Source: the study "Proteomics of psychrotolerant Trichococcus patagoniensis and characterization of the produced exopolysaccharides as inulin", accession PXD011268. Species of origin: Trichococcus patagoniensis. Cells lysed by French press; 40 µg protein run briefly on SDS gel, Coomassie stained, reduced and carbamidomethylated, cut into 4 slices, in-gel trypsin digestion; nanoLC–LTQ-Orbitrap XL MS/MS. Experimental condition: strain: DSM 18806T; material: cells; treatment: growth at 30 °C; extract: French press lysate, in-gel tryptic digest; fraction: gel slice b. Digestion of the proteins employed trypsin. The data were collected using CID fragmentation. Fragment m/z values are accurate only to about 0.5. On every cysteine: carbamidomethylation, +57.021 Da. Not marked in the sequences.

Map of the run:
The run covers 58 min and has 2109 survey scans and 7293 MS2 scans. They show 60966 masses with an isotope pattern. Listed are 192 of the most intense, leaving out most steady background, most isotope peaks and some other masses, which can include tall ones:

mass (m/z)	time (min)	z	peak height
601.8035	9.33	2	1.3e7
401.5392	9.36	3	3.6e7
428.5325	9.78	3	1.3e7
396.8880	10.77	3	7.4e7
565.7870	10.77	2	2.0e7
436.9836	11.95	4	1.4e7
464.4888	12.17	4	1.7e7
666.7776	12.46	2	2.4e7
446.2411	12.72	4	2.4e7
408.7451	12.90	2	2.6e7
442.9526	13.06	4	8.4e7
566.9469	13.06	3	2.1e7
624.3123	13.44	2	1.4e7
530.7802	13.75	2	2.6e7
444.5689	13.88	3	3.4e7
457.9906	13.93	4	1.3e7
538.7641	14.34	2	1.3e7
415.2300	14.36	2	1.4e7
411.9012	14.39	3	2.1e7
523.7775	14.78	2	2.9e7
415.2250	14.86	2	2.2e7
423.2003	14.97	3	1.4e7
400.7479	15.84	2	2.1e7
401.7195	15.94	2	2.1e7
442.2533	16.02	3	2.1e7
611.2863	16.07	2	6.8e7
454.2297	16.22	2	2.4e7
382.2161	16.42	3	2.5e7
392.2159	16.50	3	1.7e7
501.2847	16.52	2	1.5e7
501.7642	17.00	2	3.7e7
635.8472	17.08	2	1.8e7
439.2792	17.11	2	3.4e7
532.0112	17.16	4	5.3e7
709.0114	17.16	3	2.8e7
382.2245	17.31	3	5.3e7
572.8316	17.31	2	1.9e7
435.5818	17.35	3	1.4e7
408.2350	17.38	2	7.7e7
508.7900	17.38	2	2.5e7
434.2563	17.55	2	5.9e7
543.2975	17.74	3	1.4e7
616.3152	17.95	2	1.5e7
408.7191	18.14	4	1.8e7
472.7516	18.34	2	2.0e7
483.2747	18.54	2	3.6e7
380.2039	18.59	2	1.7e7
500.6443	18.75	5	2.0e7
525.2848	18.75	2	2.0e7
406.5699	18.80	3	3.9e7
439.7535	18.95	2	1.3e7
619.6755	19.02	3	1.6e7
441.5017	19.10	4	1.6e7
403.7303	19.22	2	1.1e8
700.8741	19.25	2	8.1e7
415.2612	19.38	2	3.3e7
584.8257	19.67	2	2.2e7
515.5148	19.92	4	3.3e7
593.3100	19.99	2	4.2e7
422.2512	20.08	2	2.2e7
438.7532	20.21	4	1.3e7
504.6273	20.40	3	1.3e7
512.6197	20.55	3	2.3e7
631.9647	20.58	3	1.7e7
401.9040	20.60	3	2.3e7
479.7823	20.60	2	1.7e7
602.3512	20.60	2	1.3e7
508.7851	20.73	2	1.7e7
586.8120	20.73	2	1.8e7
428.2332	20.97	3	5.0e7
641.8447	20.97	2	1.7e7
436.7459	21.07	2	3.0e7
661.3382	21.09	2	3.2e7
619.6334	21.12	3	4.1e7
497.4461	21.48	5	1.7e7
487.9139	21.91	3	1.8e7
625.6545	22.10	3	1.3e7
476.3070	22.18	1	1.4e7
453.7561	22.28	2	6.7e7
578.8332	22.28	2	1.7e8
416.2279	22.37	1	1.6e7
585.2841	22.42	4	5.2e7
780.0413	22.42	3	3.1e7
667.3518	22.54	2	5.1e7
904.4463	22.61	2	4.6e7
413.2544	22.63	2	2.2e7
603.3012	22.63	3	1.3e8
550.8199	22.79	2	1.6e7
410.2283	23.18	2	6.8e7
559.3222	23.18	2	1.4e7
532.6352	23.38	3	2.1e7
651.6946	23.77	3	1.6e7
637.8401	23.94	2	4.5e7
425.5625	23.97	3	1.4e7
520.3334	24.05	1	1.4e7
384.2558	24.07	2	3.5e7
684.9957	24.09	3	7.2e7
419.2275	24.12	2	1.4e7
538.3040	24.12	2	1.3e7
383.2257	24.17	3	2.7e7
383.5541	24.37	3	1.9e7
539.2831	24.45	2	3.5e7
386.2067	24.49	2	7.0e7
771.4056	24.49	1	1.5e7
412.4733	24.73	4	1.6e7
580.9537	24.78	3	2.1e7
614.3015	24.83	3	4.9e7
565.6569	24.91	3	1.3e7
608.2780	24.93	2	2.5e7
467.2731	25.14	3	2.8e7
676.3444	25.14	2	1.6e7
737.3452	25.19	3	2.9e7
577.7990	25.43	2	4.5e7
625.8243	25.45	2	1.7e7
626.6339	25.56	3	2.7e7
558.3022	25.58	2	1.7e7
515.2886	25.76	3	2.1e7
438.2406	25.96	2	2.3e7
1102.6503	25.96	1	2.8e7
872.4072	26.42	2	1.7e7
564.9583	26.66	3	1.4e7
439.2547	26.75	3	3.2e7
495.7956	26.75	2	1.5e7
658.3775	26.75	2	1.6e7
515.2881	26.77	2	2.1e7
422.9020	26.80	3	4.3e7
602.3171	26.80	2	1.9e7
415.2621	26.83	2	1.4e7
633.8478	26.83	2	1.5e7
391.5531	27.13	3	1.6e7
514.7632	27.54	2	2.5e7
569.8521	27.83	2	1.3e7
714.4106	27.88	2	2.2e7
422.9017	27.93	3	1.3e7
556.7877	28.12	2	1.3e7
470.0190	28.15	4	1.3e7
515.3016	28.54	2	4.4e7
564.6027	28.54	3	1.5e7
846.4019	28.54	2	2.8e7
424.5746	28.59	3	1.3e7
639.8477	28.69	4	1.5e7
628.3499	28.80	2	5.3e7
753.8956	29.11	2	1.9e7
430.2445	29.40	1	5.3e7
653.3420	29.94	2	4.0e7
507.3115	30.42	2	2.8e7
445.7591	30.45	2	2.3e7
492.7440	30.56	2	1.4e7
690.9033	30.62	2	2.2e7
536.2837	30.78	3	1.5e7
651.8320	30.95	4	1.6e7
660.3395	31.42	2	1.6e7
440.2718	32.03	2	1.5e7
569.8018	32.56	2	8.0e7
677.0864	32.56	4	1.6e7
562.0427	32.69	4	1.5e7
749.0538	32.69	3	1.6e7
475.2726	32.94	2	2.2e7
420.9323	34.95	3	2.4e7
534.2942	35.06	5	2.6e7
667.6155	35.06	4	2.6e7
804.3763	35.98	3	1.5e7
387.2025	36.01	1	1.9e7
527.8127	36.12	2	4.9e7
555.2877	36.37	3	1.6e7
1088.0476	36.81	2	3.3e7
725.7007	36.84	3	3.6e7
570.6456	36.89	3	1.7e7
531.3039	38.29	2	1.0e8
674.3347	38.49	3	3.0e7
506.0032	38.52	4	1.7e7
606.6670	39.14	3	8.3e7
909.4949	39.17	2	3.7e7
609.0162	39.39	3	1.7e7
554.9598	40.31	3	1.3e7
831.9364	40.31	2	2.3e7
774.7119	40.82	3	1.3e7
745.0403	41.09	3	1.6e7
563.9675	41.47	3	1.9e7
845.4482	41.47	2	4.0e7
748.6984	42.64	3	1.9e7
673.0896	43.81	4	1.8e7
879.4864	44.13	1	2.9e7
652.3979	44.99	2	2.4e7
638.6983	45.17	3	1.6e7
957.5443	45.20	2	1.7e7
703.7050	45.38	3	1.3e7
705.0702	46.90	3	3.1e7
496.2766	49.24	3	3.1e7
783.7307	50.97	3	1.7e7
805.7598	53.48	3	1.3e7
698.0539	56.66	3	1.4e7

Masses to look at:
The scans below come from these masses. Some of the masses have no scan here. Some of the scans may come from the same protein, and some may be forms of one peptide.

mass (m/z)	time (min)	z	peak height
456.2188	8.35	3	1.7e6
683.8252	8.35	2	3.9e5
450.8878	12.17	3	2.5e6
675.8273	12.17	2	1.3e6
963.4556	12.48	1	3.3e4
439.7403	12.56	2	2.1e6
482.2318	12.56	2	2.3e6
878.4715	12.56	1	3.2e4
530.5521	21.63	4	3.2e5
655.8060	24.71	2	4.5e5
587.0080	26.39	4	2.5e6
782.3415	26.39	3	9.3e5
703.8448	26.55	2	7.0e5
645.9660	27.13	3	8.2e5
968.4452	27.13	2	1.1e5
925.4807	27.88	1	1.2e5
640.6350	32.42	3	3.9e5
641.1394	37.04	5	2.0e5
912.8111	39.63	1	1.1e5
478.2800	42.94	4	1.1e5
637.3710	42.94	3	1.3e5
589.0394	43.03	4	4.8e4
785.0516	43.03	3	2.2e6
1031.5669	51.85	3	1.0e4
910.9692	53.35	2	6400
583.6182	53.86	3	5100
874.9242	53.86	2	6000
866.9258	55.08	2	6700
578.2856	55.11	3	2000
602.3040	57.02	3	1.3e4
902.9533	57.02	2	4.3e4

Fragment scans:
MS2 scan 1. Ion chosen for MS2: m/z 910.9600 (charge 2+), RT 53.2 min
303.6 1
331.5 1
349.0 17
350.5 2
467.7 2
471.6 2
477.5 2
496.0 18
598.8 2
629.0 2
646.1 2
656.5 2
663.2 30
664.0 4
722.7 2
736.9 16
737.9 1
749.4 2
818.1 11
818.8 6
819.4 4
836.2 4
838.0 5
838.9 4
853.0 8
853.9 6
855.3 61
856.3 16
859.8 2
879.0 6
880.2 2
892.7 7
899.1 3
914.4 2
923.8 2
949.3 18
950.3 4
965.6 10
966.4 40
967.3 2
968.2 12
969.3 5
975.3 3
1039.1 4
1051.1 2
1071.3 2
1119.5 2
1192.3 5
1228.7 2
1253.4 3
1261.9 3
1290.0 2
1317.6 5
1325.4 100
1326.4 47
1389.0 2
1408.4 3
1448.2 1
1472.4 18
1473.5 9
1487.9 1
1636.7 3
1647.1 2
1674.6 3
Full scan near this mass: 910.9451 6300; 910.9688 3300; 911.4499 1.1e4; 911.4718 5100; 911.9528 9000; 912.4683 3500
Peak labels: 349.0: b_3 | 496.0: b_4 | 629.0: y_5 | 663.2: y_11 2+ | 736.9: y_12 2+ | 818.1: y_13 2+ | 836.2: b_7-NH3 | 855.3: y_7 | 856.3: y_7 M+1 | 949.3: b_8-NH3 | 966.4: b_8 | 967.3: b_8 M+1 | 968.2: y_8 | 969.3: y_8 M+1 | 1192.3: b_10 | 1325.4: y_11 | 1326.4: y_11 M+1 | 1408.4: b_12-H2O | 1472.4: y_12 | 1473.5: y_12 M+1 | 1674.6: b_14
Likeliest peptide: NAYFPM(ox)LIPESFFTK
Confidence: 0.99

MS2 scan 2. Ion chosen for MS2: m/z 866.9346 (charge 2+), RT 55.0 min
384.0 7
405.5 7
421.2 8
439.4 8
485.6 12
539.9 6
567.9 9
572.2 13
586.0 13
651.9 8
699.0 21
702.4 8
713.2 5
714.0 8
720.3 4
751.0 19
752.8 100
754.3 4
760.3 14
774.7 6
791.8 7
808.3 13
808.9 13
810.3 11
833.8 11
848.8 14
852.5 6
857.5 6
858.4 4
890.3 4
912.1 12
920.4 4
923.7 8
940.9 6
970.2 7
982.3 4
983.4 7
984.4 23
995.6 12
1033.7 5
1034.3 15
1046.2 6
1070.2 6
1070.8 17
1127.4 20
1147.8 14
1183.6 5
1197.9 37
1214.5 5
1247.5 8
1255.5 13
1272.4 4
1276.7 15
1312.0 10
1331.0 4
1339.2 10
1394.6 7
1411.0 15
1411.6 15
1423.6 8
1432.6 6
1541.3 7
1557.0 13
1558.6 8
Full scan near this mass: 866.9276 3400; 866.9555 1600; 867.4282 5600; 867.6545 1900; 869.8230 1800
Peak labels: 421.2: y_3 | 586.0: b_5 | 752.8: y_12 2+ | 920.4: y_7 | 1034.3: y_8 | 1127.4: b_9 | 1147.8: y_9 | 1276.7: y_10 | 1394.6: b_12-NH3 | 1411.6: b_12 | 1558.6: b_13
Likeliest peptide: DLPMEINQWANVFR
Confidence: 0.99

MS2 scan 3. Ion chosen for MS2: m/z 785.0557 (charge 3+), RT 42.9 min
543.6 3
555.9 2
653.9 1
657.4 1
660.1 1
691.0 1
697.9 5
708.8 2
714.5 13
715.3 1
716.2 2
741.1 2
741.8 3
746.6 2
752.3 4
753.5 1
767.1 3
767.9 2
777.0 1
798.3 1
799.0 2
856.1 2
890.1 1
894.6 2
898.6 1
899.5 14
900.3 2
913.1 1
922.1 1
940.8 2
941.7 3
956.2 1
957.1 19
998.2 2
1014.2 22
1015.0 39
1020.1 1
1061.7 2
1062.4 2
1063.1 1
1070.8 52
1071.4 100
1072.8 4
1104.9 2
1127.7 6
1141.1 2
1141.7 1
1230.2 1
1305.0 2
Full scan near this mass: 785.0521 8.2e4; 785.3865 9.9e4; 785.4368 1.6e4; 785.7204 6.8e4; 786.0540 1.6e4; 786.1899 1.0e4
Peak labels: 697.9: y_11 2+ | 714.5: y_18 3+ | 741.8: y_12 2+ | 752.3: y_19 3+ | 856.1: y_14 2+ | 899.5: y_15 2+ | 957.1: y_16 2+ | 1014.2: y_17 2+ | 1071.4: y_18 2+ | 1127.7: y_19 2+
Likeliest peptide: VLLDDSDNSPGFKFNEWELK
Confidence: 0.99

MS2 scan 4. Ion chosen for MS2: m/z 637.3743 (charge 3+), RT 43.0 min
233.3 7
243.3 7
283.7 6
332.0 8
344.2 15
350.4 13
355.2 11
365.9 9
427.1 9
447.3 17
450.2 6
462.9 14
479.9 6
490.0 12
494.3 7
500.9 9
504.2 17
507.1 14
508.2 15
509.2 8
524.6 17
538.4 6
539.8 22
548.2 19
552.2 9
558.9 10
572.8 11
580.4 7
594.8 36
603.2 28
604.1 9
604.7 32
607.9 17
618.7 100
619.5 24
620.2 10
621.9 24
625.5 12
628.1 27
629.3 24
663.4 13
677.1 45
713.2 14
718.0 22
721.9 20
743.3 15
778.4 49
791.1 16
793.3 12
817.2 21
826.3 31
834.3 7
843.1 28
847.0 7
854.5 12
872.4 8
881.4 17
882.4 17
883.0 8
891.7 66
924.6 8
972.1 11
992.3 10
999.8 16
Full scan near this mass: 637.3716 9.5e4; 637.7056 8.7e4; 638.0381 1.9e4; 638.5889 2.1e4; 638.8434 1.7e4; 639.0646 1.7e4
Peak labels: 243.3: y_2-NH3 | 355.2: b_3 | 450.2: b_4-H2O | 594.8: y_15 3+ | 607.9: y_10 2+ | 718.0: b_12 2+ | 721.9: y_12 2+ | 778.4: y_13 2+ | 826.3: b_14 2+ | 843.1: y_14 2+ | 891.7: y_15 2+
Likeliest peptide: KPEIVERLEVLQSELK
Confidence: 0.99

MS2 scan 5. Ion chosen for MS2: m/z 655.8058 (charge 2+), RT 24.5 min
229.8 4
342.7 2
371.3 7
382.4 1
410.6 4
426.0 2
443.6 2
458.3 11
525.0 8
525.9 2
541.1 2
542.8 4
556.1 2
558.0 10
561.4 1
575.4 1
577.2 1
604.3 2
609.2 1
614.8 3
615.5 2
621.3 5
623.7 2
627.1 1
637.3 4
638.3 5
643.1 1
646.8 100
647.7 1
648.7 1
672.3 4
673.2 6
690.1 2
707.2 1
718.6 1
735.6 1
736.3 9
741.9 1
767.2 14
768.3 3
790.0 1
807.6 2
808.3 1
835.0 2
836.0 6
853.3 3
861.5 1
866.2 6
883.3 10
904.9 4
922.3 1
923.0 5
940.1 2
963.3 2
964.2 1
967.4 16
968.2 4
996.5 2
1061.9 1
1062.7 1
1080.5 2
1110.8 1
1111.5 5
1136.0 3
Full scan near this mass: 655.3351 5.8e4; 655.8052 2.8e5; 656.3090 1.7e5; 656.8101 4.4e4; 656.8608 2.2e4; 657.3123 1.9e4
Peak labels: 371.3: y_3 | 458.3: y_4 | 604.3: y_5-NH3 | 621.3: y_5 | 646.8: p-H2O 2+ | 672.3: b_6-H2O | 673.2: b_6-NH3 | 736.3: y_6 | 853.3: b_7 | 883.3: y_7 | 996.5: y_8 | 1111.5: y_9
Likeliest peptide: QADLM(ox)DYSPVR
Confidence: 0.99

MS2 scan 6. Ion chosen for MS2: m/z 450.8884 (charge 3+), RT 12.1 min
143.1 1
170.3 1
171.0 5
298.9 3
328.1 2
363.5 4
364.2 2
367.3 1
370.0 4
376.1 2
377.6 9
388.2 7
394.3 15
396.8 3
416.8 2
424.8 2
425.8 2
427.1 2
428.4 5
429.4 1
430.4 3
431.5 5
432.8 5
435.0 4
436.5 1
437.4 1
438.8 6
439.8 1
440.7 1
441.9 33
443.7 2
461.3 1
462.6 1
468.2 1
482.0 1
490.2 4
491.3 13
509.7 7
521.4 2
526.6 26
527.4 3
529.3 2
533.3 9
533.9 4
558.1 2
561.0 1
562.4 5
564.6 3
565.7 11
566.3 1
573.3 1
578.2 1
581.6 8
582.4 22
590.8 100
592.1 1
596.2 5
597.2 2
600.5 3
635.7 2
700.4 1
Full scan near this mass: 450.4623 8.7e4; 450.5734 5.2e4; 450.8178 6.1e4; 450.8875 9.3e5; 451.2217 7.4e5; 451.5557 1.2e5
Peak labels: 171.0: b_2 | 394.3: y_11 3+ | 491.3: y_9 2+ | 526.6: y_10 2+ | 590.8: y_11 2+
Likeliest peptide: AVQAGTSHYMGTK
Confidence: 0.90

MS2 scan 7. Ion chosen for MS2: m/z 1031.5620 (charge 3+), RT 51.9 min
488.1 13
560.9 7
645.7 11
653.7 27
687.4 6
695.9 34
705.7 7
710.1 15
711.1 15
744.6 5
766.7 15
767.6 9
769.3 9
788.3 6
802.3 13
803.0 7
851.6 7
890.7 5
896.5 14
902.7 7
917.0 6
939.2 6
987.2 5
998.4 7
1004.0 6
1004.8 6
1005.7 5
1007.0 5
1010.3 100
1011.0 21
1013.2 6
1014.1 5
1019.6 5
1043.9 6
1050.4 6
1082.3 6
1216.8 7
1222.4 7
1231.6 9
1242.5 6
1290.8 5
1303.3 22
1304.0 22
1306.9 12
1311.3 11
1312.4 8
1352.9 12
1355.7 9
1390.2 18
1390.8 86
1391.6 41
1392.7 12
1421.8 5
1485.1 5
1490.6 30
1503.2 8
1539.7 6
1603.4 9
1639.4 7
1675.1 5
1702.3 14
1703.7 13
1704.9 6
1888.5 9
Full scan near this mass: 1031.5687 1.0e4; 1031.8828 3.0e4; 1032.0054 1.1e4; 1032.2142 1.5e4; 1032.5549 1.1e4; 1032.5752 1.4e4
Peak labels: 488.1: y_4 or b_4 | 560.9: b_9 2+ | 653.7: b_11 2+ | 695.9: y_12 2+ or y_19 3+ | 802.3: b_14 2+ | 987.2: y_18 2+ | 1043.9: y_19 2+ | 1231.6: b_10-H2O | 1303.3: y_23 2+ or b_23 2+ | 1352.9: y_24 2+ | 1390.8: y_12 | 1391.6: y_12 M+1
Likeliest peptide: M(ox)LQVYKEVIEGLLAVPVYEGQKTPSER
Confidence: 0.90

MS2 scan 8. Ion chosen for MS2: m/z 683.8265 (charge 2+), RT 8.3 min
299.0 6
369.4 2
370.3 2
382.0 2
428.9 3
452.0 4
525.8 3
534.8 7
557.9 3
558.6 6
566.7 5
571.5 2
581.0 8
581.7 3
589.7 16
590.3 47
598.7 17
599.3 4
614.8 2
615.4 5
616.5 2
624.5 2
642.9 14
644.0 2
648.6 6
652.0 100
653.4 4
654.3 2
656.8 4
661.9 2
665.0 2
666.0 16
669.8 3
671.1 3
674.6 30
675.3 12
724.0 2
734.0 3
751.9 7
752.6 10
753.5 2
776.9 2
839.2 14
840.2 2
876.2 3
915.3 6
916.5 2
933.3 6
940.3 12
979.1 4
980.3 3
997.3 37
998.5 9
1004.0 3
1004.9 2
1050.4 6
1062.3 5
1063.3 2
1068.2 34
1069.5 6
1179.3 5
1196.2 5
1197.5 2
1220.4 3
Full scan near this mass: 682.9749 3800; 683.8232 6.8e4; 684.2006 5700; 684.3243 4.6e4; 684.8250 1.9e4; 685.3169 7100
Peak labels: 299.0: b_3 | 452.0: y_4 | 589.7: y_11-H2O 2+ | 598.7: y_11 2+ | 674.6: p-H2O 2+ | 839.2: y_7 | 840.2: y_7 M+1 | 915.3: b_9 | 940.3: y_8 | 997.3: y_9 | 998.5: y_9 M+1 | 1050.4: y_10-H2O | 1062.3: b_10 | 1063.3: b_10 M+1 | 1068.2: y_10 | 1179.3: y_11-NH3 | 1220.4: b_12
Likeliest peptide: AVQAGTSHYM(ox)GTK
Confidence: 0.99

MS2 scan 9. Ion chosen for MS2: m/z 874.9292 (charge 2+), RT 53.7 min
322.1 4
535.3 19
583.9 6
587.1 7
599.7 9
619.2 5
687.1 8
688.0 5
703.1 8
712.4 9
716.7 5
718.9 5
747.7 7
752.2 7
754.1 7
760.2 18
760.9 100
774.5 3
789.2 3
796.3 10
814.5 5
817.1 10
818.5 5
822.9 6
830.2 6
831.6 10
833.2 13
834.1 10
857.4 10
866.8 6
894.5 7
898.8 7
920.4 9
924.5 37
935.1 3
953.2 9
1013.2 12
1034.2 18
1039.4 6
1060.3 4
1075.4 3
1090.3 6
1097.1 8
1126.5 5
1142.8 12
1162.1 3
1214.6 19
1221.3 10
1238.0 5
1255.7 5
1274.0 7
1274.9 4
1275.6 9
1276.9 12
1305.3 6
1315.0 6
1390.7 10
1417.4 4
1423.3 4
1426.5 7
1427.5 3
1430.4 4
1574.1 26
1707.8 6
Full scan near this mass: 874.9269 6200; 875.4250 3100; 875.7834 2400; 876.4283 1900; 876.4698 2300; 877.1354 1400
Relative to scan 2, this peptide measures about 15.99 Da heavier. Recurring here: that scan's y_7, y_8 and y_10. Moved by the same mass, divided by the ion's charge: that scan's y_12 2+ to 760.9.
Peak labels: 322.1: y_2 | 535.3: y_4 | 712.4: y_11 2+ | 760.9: y_12 2+ | 774.5: y_6-H2O | 920.4: y_7 | 1034.2: y_8 | 1126.5: b_9-NH3 | 1214.6: b_10 | 1276.9: y_10
Likeliest peptide: DLPM(ox)EINQWANVFR
Confidence: 0.99

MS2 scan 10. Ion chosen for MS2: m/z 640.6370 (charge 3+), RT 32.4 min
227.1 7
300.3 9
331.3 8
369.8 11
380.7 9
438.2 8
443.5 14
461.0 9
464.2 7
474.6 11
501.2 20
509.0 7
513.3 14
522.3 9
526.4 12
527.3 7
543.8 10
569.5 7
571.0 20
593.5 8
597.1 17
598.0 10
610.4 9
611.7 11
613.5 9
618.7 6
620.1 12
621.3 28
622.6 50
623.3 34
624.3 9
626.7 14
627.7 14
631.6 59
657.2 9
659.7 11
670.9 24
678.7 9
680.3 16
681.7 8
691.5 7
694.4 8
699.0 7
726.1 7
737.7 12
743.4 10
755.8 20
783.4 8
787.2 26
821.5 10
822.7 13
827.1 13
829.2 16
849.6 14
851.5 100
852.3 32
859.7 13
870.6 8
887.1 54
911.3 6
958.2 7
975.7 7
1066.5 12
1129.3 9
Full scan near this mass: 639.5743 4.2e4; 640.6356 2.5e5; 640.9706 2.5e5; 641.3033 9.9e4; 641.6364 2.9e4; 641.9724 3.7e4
Peak labels: 680.3: y_12 2+ | 737.7: y_13 2+ or b_14 2+ | 851.5: y_16 2+ | 887.1: y_17 2+
Likeliest peptide: FAGAVDTFSVEAM(ox)MKDGK
Confidence: 0.45
Other candidates: FAGAVDTFSVEAMM(ox)KDGK [0.45]
Too few site-determining ions to place the modification firmly.

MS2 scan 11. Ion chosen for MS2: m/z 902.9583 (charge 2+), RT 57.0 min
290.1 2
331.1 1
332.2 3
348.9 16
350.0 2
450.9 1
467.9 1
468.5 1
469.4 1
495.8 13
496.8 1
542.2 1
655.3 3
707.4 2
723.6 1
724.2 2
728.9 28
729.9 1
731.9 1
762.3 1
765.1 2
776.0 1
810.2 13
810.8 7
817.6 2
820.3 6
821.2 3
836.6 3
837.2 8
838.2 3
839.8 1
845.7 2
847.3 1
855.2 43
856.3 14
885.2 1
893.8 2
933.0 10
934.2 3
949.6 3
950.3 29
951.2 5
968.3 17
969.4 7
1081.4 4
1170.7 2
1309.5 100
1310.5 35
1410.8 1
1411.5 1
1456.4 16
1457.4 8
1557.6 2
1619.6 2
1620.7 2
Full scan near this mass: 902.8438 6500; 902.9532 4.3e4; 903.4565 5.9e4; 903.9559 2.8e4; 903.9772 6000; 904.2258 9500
Compared with scan 1, this peptide measures about 16.00 Da lighter. The peaks in common include scan 1's b_3, y_7 and y_8. Shifted by that mass, divided by the ion's charge: that scan's b_8 to 950.3, y_11 to 1309.5, y_11 2+ to 655.3, y_12 to 1456.4, y_12 2+ to 728.9.
Peak labels: 348.9: b_3 | 655.3: y_11 2+ | 728.9: y_12 2+ | 810.2: y_13 2+ | 820.3: b_7-NH3 | 821.2: b_7-NH3 M+1 | 837.2: b_7 | 845.7: y_14 2+ | 855.2: y_7 | 856.3: y_7 M+1 | 950.3: b_8 | 968.3: y_8 | 969.4: y_8 M+1 | 1081.4: y_9 | 1309.5: y_11 | 1310.5: y_11 M+1 | 1456.4: y_12 | 1457.4: y_12 M+1
Likeliest peptide: NAYFPMLIPESFFTK
Confidence: 0.99

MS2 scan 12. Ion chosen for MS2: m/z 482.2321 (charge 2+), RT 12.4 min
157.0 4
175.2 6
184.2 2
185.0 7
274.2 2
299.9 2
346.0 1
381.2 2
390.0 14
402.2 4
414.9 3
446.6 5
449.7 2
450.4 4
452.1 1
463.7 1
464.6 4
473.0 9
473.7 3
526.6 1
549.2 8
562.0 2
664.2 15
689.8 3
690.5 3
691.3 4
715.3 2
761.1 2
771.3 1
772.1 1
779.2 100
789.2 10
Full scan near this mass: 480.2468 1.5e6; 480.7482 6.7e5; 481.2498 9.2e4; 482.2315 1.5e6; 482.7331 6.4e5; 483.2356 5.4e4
Peak labels: 175.2: y_1 | 185.0: b_2 | 274.2: y_2 | 299.9: b_3 | 390.0: y_6 2+ | 402.2: y_3 | 414.9: b_4 | 446.6: y_7 2+ | 473.0: p-H2O 2+ | 549.2: y_4 | 664.2: y_5 | 771.3: b_7-H2O | 779.2: y_6 | 789.2: b_7
Likeliest peptide: ALDDM(ox)QVR
Confidence: 0.99

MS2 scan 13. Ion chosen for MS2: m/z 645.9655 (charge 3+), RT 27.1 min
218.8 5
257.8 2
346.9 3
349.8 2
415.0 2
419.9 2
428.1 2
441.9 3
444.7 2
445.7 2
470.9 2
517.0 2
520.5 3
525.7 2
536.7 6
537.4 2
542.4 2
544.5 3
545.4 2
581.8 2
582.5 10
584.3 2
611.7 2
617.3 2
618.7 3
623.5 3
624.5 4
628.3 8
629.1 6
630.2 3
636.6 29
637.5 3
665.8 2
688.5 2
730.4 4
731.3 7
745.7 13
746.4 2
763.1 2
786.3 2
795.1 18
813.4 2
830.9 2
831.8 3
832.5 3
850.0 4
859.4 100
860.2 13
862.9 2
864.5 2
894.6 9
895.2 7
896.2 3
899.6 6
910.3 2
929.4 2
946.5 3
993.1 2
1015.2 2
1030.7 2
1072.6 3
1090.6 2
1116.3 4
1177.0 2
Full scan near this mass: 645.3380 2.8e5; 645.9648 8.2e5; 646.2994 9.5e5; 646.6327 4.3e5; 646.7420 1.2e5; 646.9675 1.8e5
Peak labels: 218.8: b_2 | 346.9: b_4 | 520.5: y_9 2+ | 745.7: y_13 2+ | 795.1: y_14 2+ or y_7-NH3 | 830.9: y_15 2+ | 859.4: y_16 2+ | 894.6: y_17 2+
Likeliest peptide: FAGAVDTFSVEAM(ox)M(ox)KDGK
Confidence: 0.99

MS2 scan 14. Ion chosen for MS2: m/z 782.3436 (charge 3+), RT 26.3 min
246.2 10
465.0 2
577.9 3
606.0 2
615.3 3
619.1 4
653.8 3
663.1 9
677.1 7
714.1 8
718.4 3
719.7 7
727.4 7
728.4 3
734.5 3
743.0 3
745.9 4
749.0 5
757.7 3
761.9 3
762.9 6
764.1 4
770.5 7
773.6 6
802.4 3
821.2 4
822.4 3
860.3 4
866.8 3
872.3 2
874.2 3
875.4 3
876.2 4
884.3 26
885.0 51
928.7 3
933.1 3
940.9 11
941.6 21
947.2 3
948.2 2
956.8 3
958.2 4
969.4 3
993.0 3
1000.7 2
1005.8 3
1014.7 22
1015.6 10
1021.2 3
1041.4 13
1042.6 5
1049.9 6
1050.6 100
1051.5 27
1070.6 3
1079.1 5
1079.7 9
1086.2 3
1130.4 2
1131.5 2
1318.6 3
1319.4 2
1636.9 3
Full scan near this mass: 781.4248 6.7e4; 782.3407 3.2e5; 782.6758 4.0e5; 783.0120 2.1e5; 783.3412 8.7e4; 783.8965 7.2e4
Peak labels: 246.2: y_2 | 465.0: b_4 | 663.1: y_12 2+ | 727.4: y_13 2+ | 734.5: y_6 | 762.9: b_13 2+ | 821.2: y_7 | 822.4: y_7 M+1 | 884.3: y_15 2+ | 940.9: y_16 2+ | 993.0: b_17 2+ | 1014.7: y_17 2+ | 1041.4: b_18-H2O 2+ | 1050.6: b_18 2+ | 1079.1: y_18 2+ | 1086.2: b_19 2+ | 1130.4: y_10
Likeliest peptide: TSEFLWQEGHTAHSDEEDAR
Confidence: 0.99

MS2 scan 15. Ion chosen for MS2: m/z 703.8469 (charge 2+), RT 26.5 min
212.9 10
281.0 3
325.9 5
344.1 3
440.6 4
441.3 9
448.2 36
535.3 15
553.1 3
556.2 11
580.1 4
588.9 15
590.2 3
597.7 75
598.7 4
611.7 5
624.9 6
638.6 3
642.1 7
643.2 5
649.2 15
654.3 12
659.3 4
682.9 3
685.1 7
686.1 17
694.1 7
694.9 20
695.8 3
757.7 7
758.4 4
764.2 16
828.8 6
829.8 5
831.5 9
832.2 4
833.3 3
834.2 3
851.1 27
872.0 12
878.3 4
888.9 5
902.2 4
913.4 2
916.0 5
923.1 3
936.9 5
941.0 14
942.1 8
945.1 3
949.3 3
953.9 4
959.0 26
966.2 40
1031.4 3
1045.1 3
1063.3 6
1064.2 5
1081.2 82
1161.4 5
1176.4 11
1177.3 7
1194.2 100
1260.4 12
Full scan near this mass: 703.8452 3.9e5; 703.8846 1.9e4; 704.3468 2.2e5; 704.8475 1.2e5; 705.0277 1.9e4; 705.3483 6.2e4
Peak labels: 212.9: b_2 | 325.9: b_3 | 441.3: b_4 | 448.2: y_4 | 535.3: y_5 | 556.2: b_5 | 588.9: y_11-H2O 2+ | 597.7: y_11 2+ | 649.2: y_6 | 654.3: y_12 2+ | 694.9: p-H2O 2+ | 764.2: y_7 | 851.1: y_8 | 872.0: b_8 | 949.3: y_9-NH3 | 959.0: b_9 | 966.2: y_9 | 1063.3: y_10-H2O | 1081.2: y_10 | 1176.4: y_11-H2O | 1194.2: y_11 | 1260.4: b_12
Likeliest peptide: VLLDDSDNSPGFK
Confidence: 0.99

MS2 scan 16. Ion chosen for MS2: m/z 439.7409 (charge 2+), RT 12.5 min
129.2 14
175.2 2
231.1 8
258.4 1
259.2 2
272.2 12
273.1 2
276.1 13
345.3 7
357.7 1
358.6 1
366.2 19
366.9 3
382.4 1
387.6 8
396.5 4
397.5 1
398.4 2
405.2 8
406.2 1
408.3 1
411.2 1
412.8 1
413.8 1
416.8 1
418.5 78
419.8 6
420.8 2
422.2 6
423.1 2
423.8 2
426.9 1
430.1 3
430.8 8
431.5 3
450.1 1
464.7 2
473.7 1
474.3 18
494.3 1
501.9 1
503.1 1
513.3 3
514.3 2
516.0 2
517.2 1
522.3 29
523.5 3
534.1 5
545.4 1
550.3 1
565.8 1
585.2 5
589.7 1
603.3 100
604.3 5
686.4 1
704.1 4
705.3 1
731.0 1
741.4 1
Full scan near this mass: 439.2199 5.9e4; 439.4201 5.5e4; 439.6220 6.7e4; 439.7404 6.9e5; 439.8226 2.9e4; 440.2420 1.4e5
Peak labels: 259.2: b_2-NH3 | 276.1: b_2 | 345.3: y_3 | 366.2: y_6 2+ | 405.2: b_3 | 406.2: b_3 M+1 | 430.8: p-H2O 2+ | 474.3: y_4 | 534.1: b_4 | 585.2: y_5-H2O | 603.3: y_5 | 604.3: y_5 M+1 | 704.1: b_6 | 705.3: b_6 M+1
Likeliest peptide: FKEEGIR
Confidence: 0.95

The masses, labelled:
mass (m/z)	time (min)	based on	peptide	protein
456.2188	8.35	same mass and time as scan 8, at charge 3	AVQAGTSHYM(ox)GTK	proS
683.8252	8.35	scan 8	AVQAGTSHYM(ox)GTK	proS
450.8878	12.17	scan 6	AVQAGTSHYMGTK	proS
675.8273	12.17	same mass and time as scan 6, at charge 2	AVQAGTSHYMGTK	proS
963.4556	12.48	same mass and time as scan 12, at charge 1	ALDDM(ox)QVR	proS
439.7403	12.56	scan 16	FKEEGIR	proS
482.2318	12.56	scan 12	ALDDM(ox)QVR	proS
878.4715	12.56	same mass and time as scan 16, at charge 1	FKEEGIR	proS
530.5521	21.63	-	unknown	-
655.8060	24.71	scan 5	QADLM(ox)DYSPVR	proS
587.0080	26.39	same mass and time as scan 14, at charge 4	TSEFLWQEGHTAHSDEEDAR	proS
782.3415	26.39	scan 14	TSEFLWQEGHTAHSDEEDAR	proS
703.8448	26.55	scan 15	VLLDDSDNSPGFK	proS
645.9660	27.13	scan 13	FAGAVDTFSVEAM(ox)M(ox)KDGK	proS
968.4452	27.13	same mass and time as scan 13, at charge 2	FAGAVDTFSVEAM(ox)M(ox)KDGK	proS
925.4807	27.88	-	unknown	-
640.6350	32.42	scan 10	FAGAVDTFSVEAM(ox)MKDGK (site uncertain)	proS
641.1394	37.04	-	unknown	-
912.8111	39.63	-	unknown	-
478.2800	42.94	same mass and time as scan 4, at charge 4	KPEIVERLEVLQSELK	proS
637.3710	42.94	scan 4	KPEIVERLEVLQSELK	proS
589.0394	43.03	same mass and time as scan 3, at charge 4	VLLDDSDNSPGFKFNEWELK	proS
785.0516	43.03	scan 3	VLLDDSDNSPGFKFNEWELK	proS
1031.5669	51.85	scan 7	M(ox)LQVYKEVIEGLLAVPVYEGQKTPSER	proS
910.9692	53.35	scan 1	NAYFPM(ox)LIPESFFTK	proS
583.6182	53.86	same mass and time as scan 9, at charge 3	DLPM(ox)EINQWANVFR	proS
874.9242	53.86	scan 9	DLPM(ox)EINQWANVFR	proS
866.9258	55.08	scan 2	DLPMEINQWANVFR	proS
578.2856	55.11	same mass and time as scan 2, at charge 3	DLPMEINQWANVFR	proS
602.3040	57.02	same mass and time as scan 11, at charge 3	NAYFPMLIPESFFTK	proS
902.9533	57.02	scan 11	NAYFPMLIPESFFTK	proS

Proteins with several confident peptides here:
- Scans 1, 2, 3, 4, 5, 6, 7, 8, 9, 10, 11, 12, 13, 14, 15 and 16: 12 peptides of Proline--tRNA ligase (proS, A0A2T5I971). These scans cover residues 19-29, 53-74, 124-137, 148-167, 173-230, 296-311, 317-336 and 379-386 of its 479 residues.